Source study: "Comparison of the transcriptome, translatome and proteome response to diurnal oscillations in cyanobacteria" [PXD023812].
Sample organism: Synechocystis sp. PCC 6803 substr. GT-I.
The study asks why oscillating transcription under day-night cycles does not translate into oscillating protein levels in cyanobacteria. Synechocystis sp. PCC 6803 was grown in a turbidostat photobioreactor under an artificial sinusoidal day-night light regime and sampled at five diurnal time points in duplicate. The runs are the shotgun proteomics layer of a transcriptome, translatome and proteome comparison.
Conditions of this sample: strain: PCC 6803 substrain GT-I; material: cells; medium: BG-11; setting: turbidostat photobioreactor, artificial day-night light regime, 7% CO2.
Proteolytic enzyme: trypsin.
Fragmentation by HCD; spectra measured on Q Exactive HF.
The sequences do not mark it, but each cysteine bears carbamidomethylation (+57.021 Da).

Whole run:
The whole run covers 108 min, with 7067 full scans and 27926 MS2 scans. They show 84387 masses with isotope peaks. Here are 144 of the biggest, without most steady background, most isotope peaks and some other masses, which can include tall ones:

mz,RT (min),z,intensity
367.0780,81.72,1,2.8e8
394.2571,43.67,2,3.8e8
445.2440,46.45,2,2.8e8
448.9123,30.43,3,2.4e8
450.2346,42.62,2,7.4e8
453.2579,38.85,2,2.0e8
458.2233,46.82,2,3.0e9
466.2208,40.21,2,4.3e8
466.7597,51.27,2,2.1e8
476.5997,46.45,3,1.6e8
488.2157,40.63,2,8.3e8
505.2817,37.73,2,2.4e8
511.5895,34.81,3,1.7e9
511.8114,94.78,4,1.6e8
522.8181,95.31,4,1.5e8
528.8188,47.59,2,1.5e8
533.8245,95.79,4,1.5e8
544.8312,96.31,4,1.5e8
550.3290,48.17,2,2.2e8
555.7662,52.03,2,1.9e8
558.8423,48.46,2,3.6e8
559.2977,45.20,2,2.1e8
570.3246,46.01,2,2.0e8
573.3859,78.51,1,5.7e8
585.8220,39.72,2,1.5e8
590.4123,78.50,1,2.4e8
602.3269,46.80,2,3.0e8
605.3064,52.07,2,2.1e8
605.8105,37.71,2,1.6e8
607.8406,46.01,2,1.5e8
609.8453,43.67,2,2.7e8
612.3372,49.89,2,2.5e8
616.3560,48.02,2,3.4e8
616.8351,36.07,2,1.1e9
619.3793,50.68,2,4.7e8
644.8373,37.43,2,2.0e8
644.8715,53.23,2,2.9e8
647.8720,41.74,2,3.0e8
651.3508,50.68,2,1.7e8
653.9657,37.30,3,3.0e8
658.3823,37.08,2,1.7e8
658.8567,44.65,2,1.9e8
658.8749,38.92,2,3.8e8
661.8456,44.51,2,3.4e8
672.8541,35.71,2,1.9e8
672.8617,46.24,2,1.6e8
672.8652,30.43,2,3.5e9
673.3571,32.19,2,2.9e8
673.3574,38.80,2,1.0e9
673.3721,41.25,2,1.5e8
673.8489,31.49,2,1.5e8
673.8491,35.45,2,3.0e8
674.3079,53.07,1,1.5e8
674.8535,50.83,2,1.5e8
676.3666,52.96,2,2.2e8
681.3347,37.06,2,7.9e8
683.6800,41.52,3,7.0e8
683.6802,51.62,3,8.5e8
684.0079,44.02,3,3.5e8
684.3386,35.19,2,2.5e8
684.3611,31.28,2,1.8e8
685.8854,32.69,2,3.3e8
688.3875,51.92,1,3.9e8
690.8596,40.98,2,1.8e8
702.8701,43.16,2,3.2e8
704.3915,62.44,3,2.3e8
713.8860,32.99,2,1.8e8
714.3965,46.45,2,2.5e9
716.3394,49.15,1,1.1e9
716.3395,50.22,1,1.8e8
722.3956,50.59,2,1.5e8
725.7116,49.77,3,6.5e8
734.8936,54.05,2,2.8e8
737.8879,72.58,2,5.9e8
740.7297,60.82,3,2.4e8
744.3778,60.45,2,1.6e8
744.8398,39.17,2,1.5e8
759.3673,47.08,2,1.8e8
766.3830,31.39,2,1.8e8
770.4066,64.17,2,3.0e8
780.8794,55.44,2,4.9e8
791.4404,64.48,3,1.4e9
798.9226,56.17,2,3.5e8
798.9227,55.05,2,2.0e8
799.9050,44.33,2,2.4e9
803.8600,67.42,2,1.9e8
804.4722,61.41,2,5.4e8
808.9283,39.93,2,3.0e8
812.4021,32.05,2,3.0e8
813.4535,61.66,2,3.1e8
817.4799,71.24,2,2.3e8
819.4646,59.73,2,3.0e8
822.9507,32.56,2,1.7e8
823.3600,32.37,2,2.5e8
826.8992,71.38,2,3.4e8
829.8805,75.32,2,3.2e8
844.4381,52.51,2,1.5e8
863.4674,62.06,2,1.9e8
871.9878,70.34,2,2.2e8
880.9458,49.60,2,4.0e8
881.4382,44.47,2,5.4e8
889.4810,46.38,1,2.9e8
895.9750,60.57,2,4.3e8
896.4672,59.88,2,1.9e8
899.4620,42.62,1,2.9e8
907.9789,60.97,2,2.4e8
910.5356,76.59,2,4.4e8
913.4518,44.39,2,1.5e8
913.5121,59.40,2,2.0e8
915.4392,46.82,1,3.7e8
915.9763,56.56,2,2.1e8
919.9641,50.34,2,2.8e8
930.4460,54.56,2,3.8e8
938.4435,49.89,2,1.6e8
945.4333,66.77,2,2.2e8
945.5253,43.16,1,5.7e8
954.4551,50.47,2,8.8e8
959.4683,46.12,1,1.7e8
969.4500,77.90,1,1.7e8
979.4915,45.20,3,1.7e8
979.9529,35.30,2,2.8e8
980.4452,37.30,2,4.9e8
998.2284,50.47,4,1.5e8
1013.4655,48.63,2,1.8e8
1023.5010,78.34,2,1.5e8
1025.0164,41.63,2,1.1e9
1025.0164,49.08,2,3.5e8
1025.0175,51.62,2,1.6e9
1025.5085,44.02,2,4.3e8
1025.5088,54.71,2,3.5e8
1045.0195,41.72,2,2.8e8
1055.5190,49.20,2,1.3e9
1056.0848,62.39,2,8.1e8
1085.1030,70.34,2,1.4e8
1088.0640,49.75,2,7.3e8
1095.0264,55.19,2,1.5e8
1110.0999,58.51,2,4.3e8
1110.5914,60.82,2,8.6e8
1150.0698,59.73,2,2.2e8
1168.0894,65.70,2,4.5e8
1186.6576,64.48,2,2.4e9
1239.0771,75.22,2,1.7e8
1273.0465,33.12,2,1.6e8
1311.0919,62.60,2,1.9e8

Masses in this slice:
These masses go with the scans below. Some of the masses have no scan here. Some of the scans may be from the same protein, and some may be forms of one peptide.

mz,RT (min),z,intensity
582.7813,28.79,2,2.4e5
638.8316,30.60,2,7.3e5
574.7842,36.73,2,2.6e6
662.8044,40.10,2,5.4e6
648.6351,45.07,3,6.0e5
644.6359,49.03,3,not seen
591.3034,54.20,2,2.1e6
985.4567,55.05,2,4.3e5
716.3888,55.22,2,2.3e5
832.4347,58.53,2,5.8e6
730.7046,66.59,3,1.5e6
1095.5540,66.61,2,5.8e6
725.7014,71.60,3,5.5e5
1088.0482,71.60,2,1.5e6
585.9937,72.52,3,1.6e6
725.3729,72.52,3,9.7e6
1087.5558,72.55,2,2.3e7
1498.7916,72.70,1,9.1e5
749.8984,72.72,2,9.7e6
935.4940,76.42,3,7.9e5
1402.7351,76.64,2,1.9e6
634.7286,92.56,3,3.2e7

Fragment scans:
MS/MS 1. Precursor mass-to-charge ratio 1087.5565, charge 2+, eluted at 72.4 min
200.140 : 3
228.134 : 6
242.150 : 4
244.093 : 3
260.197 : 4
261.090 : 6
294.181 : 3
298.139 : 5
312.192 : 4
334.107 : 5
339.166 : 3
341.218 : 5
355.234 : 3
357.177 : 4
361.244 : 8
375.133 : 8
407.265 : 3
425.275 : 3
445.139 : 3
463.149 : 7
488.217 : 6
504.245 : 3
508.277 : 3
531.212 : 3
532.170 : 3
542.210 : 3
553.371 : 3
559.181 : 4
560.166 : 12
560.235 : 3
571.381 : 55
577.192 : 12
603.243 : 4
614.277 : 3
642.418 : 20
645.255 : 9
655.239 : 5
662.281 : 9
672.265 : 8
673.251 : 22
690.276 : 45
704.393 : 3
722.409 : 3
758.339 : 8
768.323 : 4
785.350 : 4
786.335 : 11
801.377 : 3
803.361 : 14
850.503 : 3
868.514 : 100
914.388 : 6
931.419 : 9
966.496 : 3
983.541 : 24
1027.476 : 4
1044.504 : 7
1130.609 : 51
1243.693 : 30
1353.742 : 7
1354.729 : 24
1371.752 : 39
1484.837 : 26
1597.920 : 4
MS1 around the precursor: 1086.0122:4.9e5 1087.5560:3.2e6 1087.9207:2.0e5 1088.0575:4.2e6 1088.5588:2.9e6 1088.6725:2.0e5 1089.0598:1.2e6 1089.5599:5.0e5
Proposed peptide: SDMENLIQIFDPEAPLTIK
Probability correct: 0.99
Annotation:
260.197	y(2)
361.244	y(3)
571.381	y(5)
642.418	y(6)
868.514	y(8)
983.541	y(9)
1130.609	y(10)
1243.693	y(11)
1371.752	y(12)
1484.837	y(13)
1597.920	y(14)
334.107	b(3)
463.149	b(4)
577.192	b(5)
690.276	b(6)
803.361	b(7)
931.419	b(8)
1044.504	b(9)
553.371	y(5)-H2O
850.503	y(8)-H2O
1353.742	y(12)-H2O
1354.729	y(12)-NH3
445.139	b(4)-H2O
559.181	b(5)-H2O
560.166	b(5)-NH3
672.265	b(6)-H2O
673.251	b(6)-NH3
785.350	b(7)-H2O
786.335	b(7)-NH3
914.388	b(8)-NH3
1027.476	b(9)-NH3
662.281	a(6)
200.140	int. NL-CO
228.134	int. NL
242.150	int. IQ
244.093	int. EN
261.090	int. ME
294.181	int. PLT-H2O
298.139	int. PEA
312.192	int. PLT
339.166	int. ENL-H2O
341.218	int. NLI
355.234	int. LIQ
357.177	int. ENL
375.133	int. MEN
425.275	int. PLTI
488.217	int. MENL
504.245	int. QIFD
508.277	int. PEAPL

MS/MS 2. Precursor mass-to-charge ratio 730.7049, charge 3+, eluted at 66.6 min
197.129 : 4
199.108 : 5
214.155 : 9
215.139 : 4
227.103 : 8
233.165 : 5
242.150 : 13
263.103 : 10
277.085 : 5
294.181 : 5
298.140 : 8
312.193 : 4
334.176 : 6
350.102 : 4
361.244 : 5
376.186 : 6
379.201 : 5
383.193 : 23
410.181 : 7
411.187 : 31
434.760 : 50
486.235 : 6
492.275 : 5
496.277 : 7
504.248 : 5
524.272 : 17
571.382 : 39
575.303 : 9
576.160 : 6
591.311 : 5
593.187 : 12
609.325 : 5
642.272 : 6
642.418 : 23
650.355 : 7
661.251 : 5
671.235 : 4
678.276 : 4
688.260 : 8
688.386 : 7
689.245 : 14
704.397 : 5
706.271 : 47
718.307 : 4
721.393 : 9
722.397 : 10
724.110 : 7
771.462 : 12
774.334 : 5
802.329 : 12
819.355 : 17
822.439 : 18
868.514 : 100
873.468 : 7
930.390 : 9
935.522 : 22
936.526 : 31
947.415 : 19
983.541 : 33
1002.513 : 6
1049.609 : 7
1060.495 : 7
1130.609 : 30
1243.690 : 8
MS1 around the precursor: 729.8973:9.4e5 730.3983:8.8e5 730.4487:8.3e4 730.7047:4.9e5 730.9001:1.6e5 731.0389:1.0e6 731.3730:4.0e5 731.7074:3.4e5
Compared with scan 1, the neutral mass is about 15.99 Da heavier. Shared peaks include scan 1's y(3), y(5), y(6), y(8), y(9), y(10) and y(11). Moved by the same mass: that scan's b(3) to 350.102, b(5) to 593.187, b(6) to 706.271, b(7) to 819.355, b(8) to 947.415.
Proposed peptide: SDM[Oxidation]ENLIQIFDPEAPLTIK
Probability correct: 0.99
Annotation:
361.244	y(3)
571.382	y(5)
642.418	y(6)
771.462	y(7)
868.514	y(8)
434.760	y(8)(2+)
983.541	y(9)
492.275	y(9)(2+)
1130.609	y(10)
1243.690	y(11)
350.102	b(3)
593.187	b(5)
706.271	b(6)
819.355	b(7)
947.415	b(8)
1060.495	b(9)
576.160	b(5)-NH3
642.272	b(6)-CH4SO
688.260	b(6)-H2O
689.245	b(6)-NH3
802.329	b(7)-NH3
930.390	b(8)-NH3
678.276	a(6)
197.129	int. LT-H2O
199.108	int. PE-CO
214.155	int. IQ-CO
215.139	int. LT
227.103	int. PE
242.150	int. IQ
263.103	int. FD
277.085	int. M[Oxidation]E
294.181	int. PLT-H2O
298.140	int. PEA
312.193	int. PLT
376.186	int. IFD
504.248	int. QIFD
609.325	int. PEAPLT

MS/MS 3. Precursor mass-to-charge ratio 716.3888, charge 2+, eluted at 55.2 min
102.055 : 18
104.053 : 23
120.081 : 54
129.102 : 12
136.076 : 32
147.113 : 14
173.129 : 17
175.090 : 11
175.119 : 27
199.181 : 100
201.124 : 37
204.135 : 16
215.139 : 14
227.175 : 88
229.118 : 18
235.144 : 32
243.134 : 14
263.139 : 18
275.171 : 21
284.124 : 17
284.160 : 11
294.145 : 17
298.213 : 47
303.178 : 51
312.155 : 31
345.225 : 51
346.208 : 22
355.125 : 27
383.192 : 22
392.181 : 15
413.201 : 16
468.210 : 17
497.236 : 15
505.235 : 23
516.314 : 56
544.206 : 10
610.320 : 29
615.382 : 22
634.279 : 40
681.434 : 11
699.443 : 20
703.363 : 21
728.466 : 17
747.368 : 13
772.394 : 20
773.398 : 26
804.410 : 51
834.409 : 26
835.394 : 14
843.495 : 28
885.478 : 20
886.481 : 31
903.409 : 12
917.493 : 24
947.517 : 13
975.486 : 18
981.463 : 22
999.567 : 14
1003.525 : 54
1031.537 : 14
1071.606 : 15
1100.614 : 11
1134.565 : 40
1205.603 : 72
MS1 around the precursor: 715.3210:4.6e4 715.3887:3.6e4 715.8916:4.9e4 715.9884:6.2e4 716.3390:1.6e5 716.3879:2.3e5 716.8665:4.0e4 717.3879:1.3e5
Proposed peptide: ILAMCDLVGLAQK
Probability correct: 0.99
Annotation:
147.113	y(1)
275.171	y(2)
346.208	y(3)
516.314	y(5)
615.382	y(6)
728.466	y(7)
843.495	y(8)
1003.525	y(9)
1134.565	y(10)
1205.603	y(11)
227.175	b(2)
298.213	b(3)
129.102	y(1)-H2O
199.181	a(2)
104.053	imm(M)

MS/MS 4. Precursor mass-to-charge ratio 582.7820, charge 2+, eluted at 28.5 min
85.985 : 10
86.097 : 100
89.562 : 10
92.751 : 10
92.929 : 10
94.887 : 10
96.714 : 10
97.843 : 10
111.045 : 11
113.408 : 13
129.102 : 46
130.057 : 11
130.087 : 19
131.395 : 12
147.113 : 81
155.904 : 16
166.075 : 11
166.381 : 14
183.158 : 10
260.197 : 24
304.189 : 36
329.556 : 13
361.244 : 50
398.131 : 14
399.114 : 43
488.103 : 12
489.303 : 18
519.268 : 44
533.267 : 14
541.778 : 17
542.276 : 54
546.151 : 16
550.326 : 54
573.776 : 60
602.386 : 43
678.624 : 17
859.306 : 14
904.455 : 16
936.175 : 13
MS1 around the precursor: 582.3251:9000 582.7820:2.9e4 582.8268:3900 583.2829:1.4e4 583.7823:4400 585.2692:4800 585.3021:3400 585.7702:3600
Proposed peptide: QGDDM[Oxidation]LQTLK
Probability correct: 0.99
Annotation:
147.113	y(1)
260.197	y(2)
361.244	y(3)
489.303	y(4)
602.386	y(5)
129.102	y(1)-H2O
130.087	y(1)-NH3
398.131	b(4)-H2O
399.114	b(4)-NH3
546.151	b(5)-NH3
573.776	precursor-H2O(2+)
86.097	imm(L/I)

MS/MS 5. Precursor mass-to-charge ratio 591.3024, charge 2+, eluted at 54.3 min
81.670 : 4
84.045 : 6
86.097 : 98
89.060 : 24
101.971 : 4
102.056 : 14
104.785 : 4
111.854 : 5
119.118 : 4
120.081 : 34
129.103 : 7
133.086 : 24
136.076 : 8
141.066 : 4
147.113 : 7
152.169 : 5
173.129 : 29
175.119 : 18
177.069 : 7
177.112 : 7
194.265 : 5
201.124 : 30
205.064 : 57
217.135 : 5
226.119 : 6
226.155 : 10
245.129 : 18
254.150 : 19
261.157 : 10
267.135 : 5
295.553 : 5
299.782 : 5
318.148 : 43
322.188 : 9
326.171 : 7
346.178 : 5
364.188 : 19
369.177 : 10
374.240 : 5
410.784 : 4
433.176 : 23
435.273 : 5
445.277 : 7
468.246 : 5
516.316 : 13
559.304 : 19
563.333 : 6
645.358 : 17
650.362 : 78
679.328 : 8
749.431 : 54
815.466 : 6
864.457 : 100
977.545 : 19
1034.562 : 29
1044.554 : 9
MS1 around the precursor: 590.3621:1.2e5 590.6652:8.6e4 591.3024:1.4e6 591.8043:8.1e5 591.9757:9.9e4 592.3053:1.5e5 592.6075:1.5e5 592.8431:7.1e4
Proposed peptide: M[Oxidation]GLDVSQLFR
Probability correct: 0.99
Annotation:
175.119	y(1)
322.188	y(2)
435.273	y(3)
563.333	y(4)
650.362	y(5)
749.431	y(6)
864.457	y(7)
977.545	y(8)
1034.562	y(9)
205.064	b(2)
318.148	b(3)
433.176	b(4)
141.066	b(2)-CH4SO
254.150	b(3)-CH4SO
369.177	b(4)-CH4SO
468.246	b(5)-CH4SO
177.069	a(2)
559.304	precursor-CH4SO(2+)
84.045	imm(Q-NH3)
86.097	imm(L/I)
120.081	imm(F)

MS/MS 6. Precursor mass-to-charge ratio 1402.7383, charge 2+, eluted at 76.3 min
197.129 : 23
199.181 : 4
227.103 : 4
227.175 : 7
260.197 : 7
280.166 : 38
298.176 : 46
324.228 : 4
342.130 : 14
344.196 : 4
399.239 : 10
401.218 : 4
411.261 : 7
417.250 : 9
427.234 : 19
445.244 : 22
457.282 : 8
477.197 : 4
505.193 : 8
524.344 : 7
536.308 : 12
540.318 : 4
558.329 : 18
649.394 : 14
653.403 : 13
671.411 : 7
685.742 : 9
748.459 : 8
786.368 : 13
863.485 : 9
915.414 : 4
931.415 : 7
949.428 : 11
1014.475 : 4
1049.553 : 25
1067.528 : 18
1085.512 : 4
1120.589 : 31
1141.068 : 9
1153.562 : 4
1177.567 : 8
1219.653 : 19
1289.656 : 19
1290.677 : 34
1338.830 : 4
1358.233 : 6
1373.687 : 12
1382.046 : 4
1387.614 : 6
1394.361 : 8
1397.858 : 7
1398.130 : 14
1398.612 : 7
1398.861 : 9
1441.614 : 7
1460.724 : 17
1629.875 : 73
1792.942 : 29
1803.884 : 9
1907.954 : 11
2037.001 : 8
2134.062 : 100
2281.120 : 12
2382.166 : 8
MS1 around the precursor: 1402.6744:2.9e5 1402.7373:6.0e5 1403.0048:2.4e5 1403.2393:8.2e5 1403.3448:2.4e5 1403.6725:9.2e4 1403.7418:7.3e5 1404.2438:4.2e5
Proposed peptide: LIPVTFPEDYPLEAVAGEDVLFEIK
Probability correct: 0.99
Annotation:
260.197	y(2)
536.308	y(4)
649.394	y(5)
748.459	y(6)
863.485	y(7)
1049.553	y(9)
1120.589	y(10)
1219.653	y(11)
1290.677	y(12)
1629.875	y(15)
1792.942	y(16)
1907.954	y(17)
2037.001	y(18)
2134.062	y(19)
1067.528	y(19)(2+)
2281.120	y(20)
1141.068	y(20)(2+)
2382.166	y(21)
1289.656	y(23)(2+)
227.175	b(2)
324.228	b(3)
524.344	b(5)
671.411	b(6)
653.403	b(6)-H2O
199.181	a(2)
197.129	int. PV
227.103	int. PE
280.166	int. PVT-H2O
298.176	int. PVT
342.130	int. PED
411.261	int. IPVT
445.244	int. PVTF
505.193	int. PEDY

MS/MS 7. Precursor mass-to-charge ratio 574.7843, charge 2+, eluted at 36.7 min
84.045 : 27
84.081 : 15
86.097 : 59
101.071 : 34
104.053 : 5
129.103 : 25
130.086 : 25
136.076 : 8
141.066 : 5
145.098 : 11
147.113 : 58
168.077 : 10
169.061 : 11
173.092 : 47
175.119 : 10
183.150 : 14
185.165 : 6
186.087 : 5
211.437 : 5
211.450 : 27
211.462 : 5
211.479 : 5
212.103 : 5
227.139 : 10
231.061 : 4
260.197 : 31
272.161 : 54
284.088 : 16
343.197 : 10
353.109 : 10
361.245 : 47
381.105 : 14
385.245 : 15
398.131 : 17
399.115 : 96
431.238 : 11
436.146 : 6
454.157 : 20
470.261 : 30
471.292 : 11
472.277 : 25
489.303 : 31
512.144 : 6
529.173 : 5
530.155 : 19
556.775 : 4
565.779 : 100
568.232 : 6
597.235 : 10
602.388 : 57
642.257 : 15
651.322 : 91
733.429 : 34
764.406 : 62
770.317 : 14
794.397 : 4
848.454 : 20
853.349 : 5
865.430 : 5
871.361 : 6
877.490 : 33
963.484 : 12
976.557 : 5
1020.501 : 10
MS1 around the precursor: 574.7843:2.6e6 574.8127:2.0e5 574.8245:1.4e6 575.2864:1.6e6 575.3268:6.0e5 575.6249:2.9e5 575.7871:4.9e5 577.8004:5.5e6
Against scan 4, this peptide measures about 16.00 Da lighter. The peaks in common include that scan's y(1), y(2), y(3), y(4) and y(5).
Proposed peptide: QGDDMLQTLK
Probability correct: 0.99
Annotation:
147.113	y(1)
260.197	y(2)
361.245	y(3)
489.303	y(4)
602.388	y(5)
733.429	y(6)
848.454	y(7)
963.484	y(8)
1020.501	y(9)
186.087	b(2)
129.103	y(1)-H2O
130.086	y(1)-NH3
471.292	y(4)-H2O
472.277	y(4)-NH3
168.077	b(2)-H2O
169.061	b(2)-NH3
284.088	b(3)-NH3
398.131	b(4)-H2O
399.115	b(4)-NH3
529.173	b(5)-H2O
530.155	b(5)-NH3
642.257	b(6)-H2O
770.317	b(7)-H2O
871.361	b(8)-H2O
101.071	a(1)
565.779	precursor-H2O(2+)
231.061	int. DD
343.197	int. LQT
84.045	imm(Q-NH3)
84.081	imm(K-NH3)
86.097	imm(L/I)
104.053	imm(M)

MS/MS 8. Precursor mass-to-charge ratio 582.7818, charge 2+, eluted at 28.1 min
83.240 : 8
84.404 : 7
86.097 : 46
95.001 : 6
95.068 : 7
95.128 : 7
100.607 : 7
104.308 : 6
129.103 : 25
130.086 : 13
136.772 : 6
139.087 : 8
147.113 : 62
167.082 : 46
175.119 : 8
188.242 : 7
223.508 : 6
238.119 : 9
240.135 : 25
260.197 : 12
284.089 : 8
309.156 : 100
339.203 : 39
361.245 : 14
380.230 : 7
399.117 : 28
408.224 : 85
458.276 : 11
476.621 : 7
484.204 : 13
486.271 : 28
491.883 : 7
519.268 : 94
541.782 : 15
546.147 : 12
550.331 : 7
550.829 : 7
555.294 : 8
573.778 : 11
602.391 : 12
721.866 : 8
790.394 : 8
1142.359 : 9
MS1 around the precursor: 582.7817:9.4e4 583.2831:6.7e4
The same precursor as scan 4 and at about the same time. The peaks in common include scan 4's y(1), y(2), y(3) and y(5).
Proposed peptide: QGDDM[Oxidation]LQTLK
Probability correct: 0.90
Annotation:
147.113	y(1)
260.197	y(2)
361.245	y(3)
602.391	y(5)
129.103	y(1)-H2O
130.086	y(1)-NH3
284.089	b(3)-NH3
399.117	b(4)-NH3
546.147	b(5)-NH3
573.778	precursor-H2O(2+)
86.097	imm(L/I)

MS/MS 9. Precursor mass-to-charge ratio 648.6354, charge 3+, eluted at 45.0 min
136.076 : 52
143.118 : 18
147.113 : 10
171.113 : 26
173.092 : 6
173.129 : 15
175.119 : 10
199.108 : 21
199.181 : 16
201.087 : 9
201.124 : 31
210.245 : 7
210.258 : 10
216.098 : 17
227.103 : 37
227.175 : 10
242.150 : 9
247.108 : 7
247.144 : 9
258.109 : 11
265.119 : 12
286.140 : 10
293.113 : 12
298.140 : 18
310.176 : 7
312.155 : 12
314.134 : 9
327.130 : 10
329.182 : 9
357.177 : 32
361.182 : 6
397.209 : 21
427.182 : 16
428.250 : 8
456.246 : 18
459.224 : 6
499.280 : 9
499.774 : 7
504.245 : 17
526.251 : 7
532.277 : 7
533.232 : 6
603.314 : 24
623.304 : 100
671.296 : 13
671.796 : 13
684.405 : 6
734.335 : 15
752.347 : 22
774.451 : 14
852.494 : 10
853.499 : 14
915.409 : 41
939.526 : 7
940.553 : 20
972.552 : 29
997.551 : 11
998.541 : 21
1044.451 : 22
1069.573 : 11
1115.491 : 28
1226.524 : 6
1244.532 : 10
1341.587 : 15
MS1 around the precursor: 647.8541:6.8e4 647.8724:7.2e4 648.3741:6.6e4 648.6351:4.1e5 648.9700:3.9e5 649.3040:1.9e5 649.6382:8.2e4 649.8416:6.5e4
Proposed peptide: VAADVFPEAEYEPESYK
Probability correct: 0.99
Annotation:
147.113	y(1)
310.176	y(2)
397.209	y(3)
199.108	y(3)(2+)
526.251	y(4)
623.304	y(5)
312.155	y(5)(2+)
752.347	y(6)
915.409	y(7)
1044.451	y(8)
1115.491	y(9)
1244.532	y(10)
1341.587	y(11)
671.296	y(11)(2+)
171.113	b(2)
242.150	b(3)
357.177	b(4)
456.246	b(5)
603.314	b(6)
734.335	y(6)-H2O
1226.524	y(10)-H2O
143.118	a(2)
329.182	a(4)
428.250	a(5)
173.092	int. EA-CO
201.087	int. EA
227.103	int. PE
247.144	int. VF
258.109	int. AAD
265.119	int. EY-CO
286.140	int. ADV
293.113	int. EY
298.140	int. PEA
314.134	int. PES
427.182	int. PEAE
459.224	int. DVFP
136.076	imm(Y)
671.796	y(11)(2+) M+1

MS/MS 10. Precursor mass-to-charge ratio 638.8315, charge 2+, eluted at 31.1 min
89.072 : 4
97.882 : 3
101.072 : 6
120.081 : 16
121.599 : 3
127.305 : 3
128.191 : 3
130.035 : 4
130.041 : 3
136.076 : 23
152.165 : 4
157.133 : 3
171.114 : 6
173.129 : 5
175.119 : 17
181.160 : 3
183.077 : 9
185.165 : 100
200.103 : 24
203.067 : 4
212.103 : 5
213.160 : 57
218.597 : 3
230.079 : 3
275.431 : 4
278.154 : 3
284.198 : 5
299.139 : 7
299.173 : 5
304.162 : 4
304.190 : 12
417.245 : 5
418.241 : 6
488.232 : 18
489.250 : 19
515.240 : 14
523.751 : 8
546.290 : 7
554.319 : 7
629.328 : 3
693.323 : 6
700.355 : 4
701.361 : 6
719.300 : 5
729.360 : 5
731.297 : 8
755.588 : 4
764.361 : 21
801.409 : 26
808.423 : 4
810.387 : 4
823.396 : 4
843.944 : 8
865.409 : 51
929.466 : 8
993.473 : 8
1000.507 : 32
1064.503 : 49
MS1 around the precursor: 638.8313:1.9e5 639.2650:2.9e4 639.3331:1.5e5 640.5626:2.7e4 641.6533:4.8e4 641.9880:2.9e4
Proposed peptide: LVAQTAM[Oxidation]ELER
Probability correct: 0.99
Annotation:
175.119	y(1)
304.162	y(2)
417.245	y(3)
546.290	y(4)
693.323	y(5)
764.361	y(6)
865.409	y(7)
993.473	y(8)
1064.503	y(9)
213.160	b(2)
284.198	b(3)
629.328	y(5)-CH4SO
801.409	y(7)-CH4SO
929.466	y(8)-CH4SO
488.232	y(8)-H2O(2+)
1000.507	y(9)-CH4SO
523.751	y(9)-H2O(2+)
185.165	a(2)
171.114	int. VA
200.103	int. AQ
299.173	int. VAQ
101.072	imm(Q)

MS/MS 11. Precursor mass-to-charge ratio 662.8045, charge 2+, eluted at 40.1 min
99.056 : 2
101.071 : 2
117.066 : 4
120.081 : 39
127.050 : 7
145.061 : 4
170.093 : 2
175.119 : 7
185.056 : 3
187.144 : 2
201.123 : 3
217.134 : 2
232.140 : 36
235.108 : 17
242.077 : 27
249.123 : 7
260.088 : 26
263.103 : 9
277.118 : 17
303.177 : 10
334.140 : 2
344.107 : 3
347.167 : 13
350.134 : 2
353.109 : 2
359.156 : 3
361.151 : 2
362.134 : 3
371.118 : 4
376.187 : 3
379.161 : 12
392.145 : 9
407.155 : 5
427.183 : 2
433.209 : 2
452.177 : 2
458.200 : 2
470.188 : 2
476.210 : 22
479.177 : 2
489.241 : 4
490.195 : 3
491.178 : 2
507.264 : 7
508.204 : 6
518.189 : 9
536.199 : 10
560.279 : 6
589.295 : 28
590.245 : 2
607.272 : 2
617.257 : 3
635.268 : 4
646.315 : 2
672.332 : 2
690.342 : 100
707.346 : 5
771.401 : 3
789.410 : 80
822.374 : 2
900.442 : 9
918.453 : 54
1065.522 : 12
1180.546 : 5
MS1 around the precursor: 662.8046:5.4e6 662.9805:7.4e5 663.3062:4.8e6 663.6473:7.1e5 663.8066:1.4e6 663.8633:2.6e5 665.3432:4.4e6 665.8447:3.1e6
Proposed peptide: GSDFEVTLEDGR
Probability correct: 0.99
Annotation:
175.119	y(1)
232.140	y(2)
347.167	y(3)
476.210	y(4)
589.295	y(5)
690.342	y(6)
789.410	y(7)
918.453	y(8)
1065.522	y(9)
1180.546	y(10)
145.061	b(2)
260.088	b(3)
407.155	b(4)
536.199	b(5)
635.268	b(6)
458.200	y(4)-H2O
672.332	y(6)-H2O
771.401	y(7)-H2O
900.442	y(8)-H2O
127.050	b(2)-H2O
242.077	b(3)-H2O
518.189	b(5)-H2O
617.257	b(6)-H2O
117.066	a(2)
379.161	a(4)
508.204	a(5)
607.272	a(6)
201.123	int. VT
235.108	int. DF-CO
249.123	int. FE-CO
263.103	int. DF
277.118	int. FE
350.134	int. SDF
376.187	int. FEV
392.145	int. DFE
479.177	int. SDFE
120.081	imm(F)

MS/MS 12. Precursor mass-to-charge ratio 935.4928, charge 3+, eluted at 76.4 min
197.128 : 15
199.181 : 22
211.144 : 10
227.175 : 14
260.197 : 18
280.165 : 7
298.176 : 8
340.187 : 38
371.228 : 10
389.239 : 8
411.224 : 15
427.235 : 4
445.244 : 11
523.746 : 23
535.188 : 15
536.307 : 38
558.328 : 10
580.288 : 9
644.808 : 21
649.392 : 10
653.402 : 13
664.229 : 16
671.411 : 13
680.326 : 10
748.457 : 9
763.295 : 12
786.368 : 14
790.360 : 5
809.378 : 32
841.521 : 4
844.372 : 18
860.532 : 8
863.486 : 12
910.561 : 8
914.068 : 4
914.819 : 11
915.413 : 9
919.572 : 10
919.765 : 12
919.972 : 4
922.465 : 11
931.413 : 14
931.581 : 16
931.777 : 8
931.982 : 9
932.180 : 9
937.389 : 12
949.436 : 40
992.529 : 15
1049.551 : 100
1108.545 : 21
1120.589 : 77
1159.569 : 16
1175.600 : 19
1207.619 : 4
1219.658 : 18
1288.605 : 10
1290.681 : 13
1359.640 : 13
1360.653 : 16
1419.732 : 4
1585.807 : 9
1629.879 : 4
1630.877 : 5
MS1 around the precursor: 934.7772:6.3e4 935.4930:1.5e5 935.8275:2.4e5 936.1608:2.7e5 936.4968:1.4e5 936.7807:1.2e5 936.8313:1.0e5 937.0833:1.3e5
The same neutral mass as scan 6, at another charge and at about the same time. Shared peaks include scan 6's y(5), y(6), y(7), y(9), y(10), y(11), y(12) and y(15).
Proposed peptide: LIPVTFPEDYPLEAVAGEDVLFEIK
Probability correct: 0.99
Annotation:
260.197	y(2)
389.239	y(3)
536.307	y(4)
649.392	y(5)
748.457	y(6)
863.486	y(7)
992.529	y(8)
1049.551	y(9)
1120.589	y(10)
1219.658	y(11)
1290.681	y(12)
1419.732	y(13)
1629.879	y(15)
227.175	b(2)
671.411	b(6)
1175.600	b(10)
1585.807	b(14)
371.228	y(3)-H2O
653.402	b(6)-H2O
199.181	a(2)
197.128	int. PV
211.144	int. IP
280.165	int. PVT-H2O
298.176	int. PVT
340.187	int. PLE
411.224	int. PLEA
445.244	int. PVTF
1630.877	y(15) M+1

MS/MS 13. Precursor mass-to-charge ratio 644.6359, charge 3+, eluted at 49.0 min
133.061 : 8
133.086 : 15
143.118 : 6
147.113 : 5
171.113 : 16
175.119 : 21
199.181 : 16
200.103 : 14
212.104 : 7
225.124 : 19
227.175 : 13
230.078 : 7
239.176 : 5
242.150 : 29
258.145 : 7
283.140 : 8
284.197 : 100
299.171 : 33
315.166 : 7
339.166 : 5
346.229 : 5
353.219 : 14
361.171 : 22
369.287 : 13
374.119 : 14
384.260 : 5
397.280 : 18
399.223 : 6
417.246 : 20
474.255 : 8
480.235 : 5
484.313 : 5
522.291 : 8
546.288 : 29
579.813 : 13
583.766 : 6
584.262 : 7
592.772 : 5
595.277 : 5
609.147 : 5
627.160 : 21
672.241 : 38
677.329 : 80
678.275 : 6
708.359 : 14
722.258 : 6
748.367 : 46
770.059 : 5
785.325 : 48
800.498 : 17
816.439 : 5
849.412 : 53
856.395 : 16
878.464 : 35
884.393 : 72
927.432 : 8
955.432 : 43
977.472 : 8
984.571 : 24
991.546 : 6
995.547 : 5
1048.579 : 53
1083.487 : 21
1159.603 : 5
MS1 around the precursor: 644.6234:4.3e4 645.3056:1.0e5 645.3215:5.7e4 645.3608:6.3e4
Against scan 10, the neutral mass is about 655.24 Da heavier. Shared peaks include scan 10's y(1), y(3) and y(4).
Proposed peptide: [Gln->pyro-Glu]-QECDRLVAQTAMELER
Probability correct: 0.99
Annotation:
175.119	y(1)
417.246	y(3)
546.288	y(4)
677.329	y(5)
339.166	y(5)(2+)
748.367	y(6)
849.412	y(7)
977.472	y(8)
672.241	b(5)
785.325	b(6)
884.393	b(7)
955.432	b(8)
1083.487	b(9)
592.772	b(10)(2+)
480.235	y(8)-H2O(2+)
583.766	b(10)-H2O(2+)
584.262	b(10)-NH3(2+)
856.395	a(7)
927.432	a(8)
143.118	int. VA-CO
171.113	int. VA
200.103	int. AQ
284.197	int. LVA
299.171	int. VAQ

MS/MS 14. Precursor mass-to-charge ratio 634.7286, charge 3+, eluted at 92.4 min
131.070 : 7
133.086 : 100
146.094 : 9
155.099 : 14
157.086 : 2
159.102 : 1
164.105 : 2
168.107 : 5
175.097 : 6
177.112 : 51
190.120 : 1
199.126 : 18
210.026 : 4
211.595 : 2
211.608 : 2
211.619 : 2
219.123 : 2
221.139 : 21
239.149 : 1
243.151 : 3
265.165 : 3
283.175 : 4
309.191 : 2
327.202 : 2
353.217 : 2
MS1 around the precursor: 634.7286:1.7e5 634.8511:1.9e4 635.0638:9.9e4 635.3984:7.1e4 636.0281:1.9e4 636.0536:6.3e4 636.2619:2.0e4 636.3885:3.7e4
Proposed peptide: unknown

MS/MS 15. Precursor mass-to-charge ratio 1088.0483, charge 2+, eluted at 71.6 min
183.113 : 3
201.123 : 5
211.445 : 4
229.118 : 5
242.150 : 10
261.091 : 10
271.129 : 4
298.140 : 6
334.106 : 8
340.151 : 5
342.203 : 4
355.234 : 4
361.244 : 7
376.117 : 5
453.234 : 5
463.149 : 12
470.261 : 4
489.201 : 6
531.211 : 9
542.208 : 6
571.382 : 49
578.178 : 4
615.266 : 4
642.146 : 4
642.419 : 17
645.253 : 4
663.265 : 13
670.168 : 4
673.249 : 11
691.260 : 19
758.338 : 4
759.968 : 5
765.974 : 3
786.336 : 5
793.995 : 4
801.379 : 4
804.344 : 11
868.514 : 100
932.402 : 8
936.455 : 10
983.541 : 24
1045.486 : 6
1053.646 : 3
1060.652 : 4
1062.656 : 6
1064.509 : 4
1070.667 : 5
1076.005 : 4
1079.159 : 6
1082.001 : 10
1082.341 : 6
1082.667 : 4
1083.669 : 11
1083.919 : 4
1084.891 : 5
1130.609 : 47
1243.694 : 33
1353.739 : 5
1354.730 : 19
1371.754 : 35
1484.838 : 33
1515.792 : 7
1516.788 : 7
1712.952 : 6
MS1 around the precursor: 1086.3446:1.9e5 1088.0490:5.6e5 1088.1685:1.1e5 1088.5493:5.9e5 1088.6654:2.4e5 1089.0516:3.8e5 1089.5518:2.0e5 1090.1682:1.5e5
Relative to scan 1, this peptide measures about 0.98 Da heavier. Shared peaks include scan 1's y(5), y(6), y(8), y(9), y(10), y(11), y(12) and y(13). Moved by the same mass: that scan's b(5) to 578.178, b(6) to 691.260, b(7) to 804.344, b(8) to 932.402, b(9) to 1045.486.
Proposed peptide: SDMEN[Deamidated]LIQIFDPEAPLTIK
Probability correct: 0.99
Annotation:
361.244	y(3)
571.382	y(5)
642.419	y(6)
868.514	y(8)
983.541	y(9)
1130.609	y(10)
1243.694	y(11)
1371.754	y(12)
1484.838	y(13)
1712.952	y(15)
334.106	b(3)
463.149	b(4)
578.178	b(5)
691.260	b(6)
804.344	b(7)
932.402	b(8)
1045.486	b(9)
1353.739	y(12)-H2O
1354.730	y(12)-NH3
673.249	b(6)-H2O
786.336	b(7)-H2O
663.265	a(6)
201.123	int. N[Deamidated]L-CO
229.118	int. N[Deamidated]L
242.150	int. IQ
261.091	int. ME
298.140	int. PEA
342.203	int. N[Deamidated]LI
355.234	int. LIQ
376.117	int. DME
470.261	int. N[Deamidated]LIQ
489.201	int. MEN[Deamidated]L

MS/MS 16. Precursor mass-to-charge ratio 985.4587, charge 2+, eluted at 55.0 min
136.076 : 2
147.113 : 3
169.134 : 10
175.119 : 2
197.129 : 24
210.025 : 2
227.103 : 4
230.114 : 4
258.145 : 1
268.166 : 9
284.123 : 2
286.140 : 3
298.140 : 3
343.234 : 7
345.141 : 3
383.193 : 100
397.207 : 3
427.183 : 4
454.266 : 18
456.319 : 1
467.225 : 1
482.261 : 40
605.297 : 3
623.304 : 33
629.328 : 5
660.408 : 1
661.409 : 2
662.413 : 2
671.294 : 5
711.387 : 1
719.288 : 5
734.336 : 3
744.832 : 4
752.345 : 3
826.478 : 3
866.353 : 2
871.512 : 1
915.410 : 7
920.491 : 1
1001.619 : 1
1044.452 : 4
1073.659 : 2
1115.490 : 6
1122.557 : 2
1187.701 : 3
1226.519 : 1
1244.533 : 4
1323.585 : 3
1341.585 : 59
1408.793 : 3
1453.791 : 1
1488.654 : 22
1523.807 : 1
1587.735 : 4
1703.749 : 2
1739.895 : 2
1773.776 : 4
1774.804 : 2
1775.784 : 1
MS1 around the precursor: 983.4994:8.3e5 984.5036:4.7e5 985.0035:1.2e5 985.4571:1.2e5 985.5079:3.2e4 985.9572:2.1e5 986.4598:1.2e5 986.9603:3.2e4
Relative to scan 9, the neutral mass is about 26.02 Da heavier. The peaks in common include that scan's y(5), y(6), y(7), y(8), y(9), y(10), y(11) and y(11)(2+). Moved by the same mass: that scan's b(2) to 197.129, b(3) to 268.166, b(4) to 383.193, b(5) to 482.261, b(6) to 629.328.
Proposed peptide: [Delta:H(2)C(2)]-VAADVFPEAEYEPESYK
Probability correct: 0.90
Annotation:
147.113	y(1)
397.207	y(3)
623.304	y(5)
752.345	y(6)
915.410	y(7)
1044.452	y(8)
1115.490	y(9)
1244.533	y(10)
1341.585	y(11)
671.294	y(11)(2+)
1488.654	y(12)
744.832	y(12)(2+)
1587.735	y(13)
1773.776	y(15)
197.129	b(2)
268.166	b(3)
383.193	b(4)
482.261	b(5)
629.328	b(6)
605.297	y(5)-H2O
734.336	y(6)-H2O
1226.519	y(10)-H2O
1323.585	y(11)-H2O
169.134	a(2)
454.266	a(5)
227.103	int. PE
286.140	int. ADV
298.140	int. PEA
427.183	int. PEAE
719.288	int. PEAEYE
136.076	imm(Y)

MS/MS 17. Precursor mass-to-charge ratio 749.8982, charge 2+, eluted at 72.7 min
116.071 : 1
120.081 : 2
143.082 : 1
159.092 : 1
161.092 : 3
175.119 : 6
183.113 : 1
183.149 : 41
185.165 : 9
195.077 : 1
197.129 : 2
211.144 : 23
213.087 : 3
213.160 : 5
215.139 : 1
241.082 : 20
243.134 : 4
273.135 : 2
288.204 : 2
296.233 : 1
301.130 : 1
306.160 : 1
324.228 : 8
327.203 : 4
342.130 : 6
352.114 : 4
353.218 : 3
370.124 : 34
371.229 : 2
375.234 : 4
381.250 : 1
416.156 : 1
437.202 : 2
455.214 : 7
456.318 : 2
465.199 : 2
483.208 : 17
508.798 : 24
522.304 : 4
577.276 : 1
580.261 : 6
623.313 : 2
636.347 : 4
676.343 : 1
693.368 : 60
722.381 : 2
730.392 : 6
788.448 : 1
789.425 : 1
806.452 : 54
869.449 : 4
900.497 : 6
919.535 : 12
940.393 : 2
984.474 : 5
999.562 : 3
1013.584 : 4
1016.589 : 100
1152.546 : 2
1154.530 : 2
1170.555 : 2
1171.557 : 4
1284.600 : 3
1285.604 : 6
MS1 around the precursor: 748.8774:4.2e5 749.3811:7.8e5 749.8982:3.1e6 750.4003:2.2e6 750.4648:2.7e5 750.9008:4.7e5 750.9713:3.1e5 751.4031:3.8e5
Proposed peptide: [Gln->pyro-Glu]-QEELPIIGNFSLR
Probability correct: 0.99
Annotation:
175.119	y(1)
288.204	y(2)
375.234	y(3)
522.304	y(4)
636.347	y(5)
693.368	y(6)
806.452	y(7)
919.535	y(8)
1016.589	y(9)
508.798	y(9)(2+)
241.082	b(2)
370.124	b(3)
483.208	b(4)
580.261	b(5)
676.343	y(6)-NH3
788.448	y(7)-H2O
789.425	y(7)-NH3
999.562	y(9)-NH3
352.114	b(3)-H2O
465.199	b(4)-H2O
213.087	a(2)
342.130	a(3)
455.214	a(4)
183.149	int. LP-CO
211.144	int. LP
215.139	int. EL-CO
243.134	int. EL
324.228	int. LPI
381.250	int. PIIG
120.081	imm(F)
Probably mixed in: LGLSLLGIPVLDRM, charge 2, m/z 748.95; its peaks: y(2) 306.160, b(4) 371.229, y(6) 730.392, y(8) 900.497, y(9) 1013.584

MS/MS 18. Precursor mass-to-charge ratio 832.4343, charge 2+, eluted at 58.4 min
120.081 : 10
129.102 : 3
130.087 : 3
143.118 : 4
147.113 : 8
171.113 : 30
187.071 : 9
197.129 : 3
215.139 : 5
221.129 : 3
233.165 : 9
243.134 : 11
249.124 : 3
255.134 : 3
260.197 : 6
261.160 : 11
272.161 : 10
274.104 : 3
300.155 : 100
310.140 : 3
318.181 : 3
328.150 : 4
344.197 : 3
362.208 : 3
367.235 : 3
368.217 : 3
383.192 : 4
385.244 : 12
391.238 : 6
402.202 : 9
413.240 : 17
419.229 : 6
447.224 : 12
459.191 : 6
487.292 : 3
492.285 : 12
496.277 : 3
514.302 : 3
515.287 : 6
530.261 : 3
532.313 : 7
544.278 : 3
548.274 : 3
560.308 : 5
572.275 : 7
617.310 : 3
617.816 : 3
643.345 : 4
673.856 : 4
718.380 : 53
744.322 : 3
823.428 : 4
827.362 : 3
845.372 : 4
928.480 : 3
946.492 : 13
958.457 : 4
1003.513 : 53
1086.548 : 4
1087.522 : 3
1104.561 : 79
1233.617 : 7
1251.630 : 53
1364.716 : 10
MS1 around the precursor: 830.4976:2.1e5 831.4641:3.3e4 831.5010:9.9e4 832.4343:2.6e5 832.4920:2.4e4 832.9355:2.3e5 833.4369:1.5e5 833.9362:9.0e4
Proposed peptide: LGELFTGDLPETMIK
Probability correct: 0.99
Annotation:
147.113	y(1)
260.197	y(2)
391.238	y(3)
492.285	y(4)
1003.513	y(9)
1104.561	y(10)
1251.630	y(11)
1364.716	y(12)
171.113	b(2)
300.155	b(3)
413.240	b(4)
560.308	b(5)
718.380	b(7)
946.492	b(9)
129.102	y(1)-H2O
130.087	y(1)-NH3
1086.548	y(10)-H2O
1233.617	y(11)-H2O
617.310	y(11)-H2O(2+)
673.856	y(12)-H2O(2+)
643.345	b(6)-H2O
928.480	b(9)-H2O
143.118	a(2)
272.161	a(3)
385.244	a(4)
532.313	a(5)
823.428	precursor-H2O(2+)
187.071	int. GE
215.139	int. EL-CO
221.129	int. FT-CO
233.165	int. LF-CO
243.134	int. EL
249.124	int. FT
261.160	int. LF
274.104	int. TGD
310.140	int. PET-H2O
328.150	int. PET
344.197	int. LFT-H2O
362.208	int. LFT
383.192	int. GDLP
419.229	int. LFTG
447.224	int. GELF
459.191	int. PETM
572.275	int. PETMI
120.081	imm(F)
617.816	y(11)-H2O(2+) M+1

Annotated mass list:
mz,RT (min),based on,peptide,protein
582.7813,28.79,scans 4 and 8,QGDDM[Oxidation]LQTLK,tig
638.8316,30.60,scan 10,LVAQTAM[Oxidation]ELER,tig
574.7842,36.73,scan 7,QGDDMLQTLK,tig
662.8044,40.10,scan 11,GSDFEVTLEDGR,tig
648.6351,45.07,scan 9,VAADVFPEAEYEPESYK,tig
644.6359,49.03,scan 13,[Gln->pyro-Glu]-QECDRLVAQTAMELER,tig
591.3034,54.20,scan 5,M[Oxidation]GLDVSQLFR,tig
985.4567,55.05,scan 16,[Delta:H(2)C(2)]-VAADVFPEAEYEPESYK,tig
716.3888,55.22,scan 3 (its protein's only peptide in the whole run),ILAMCDLVGLAQK,sll0415 (rests on one peptide)
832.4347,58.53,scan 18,LGELFTGDLPETMIK,tig
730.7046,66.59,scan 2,SDM[Oxidation]ENLIQIFDPEAPLTIK,tig
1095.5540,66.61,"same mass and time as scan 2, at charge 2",SDM[Oxidation]ENLIQIFDPEAPLTIK,tig
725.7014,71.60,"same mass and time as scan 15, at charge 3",SDMEN[Deamidated]LIQIFDPEAPLTIK,tig
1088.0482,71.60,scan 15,SDMEN[Deamidated]LIQIFDPEAPLTIK,tig
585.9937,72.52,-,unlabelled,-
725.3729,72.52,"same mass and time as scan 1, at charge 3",SDMENLIQIFDPEAPLTIK,tig
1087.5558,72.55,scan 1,SDMENLIQIFDPEAPLTIK,tig
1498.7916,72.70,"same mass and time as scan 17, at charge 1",[Gln->pyro-Glu]-QEELPIIGNFSLR,tig
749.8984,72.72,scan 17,[Gln->pyro-Glu]-QEELPIIGNFSLR,tig
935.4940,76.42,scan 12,LIPVTFPEDYPLEAVAGEDVLFEIK,tig
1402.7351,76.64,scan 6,LIPVTFPEDYPLEAVAGEDVLFEIK,tig
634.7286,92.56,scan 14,"probably a PEG-type polymer or detergent, in a series 44.026 Da apart in neutral mass",-

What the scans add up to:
- Scans 1, 2, 4, 5, 6, 7, 8, 9, 10, 11, 12, 13, 15, 16, 17 and 18: 10 peptides of Trigger factor (tig, Q55511). These scans cover residues 82-130, 198-209, 228-252 and 309-359 of its 471 residues.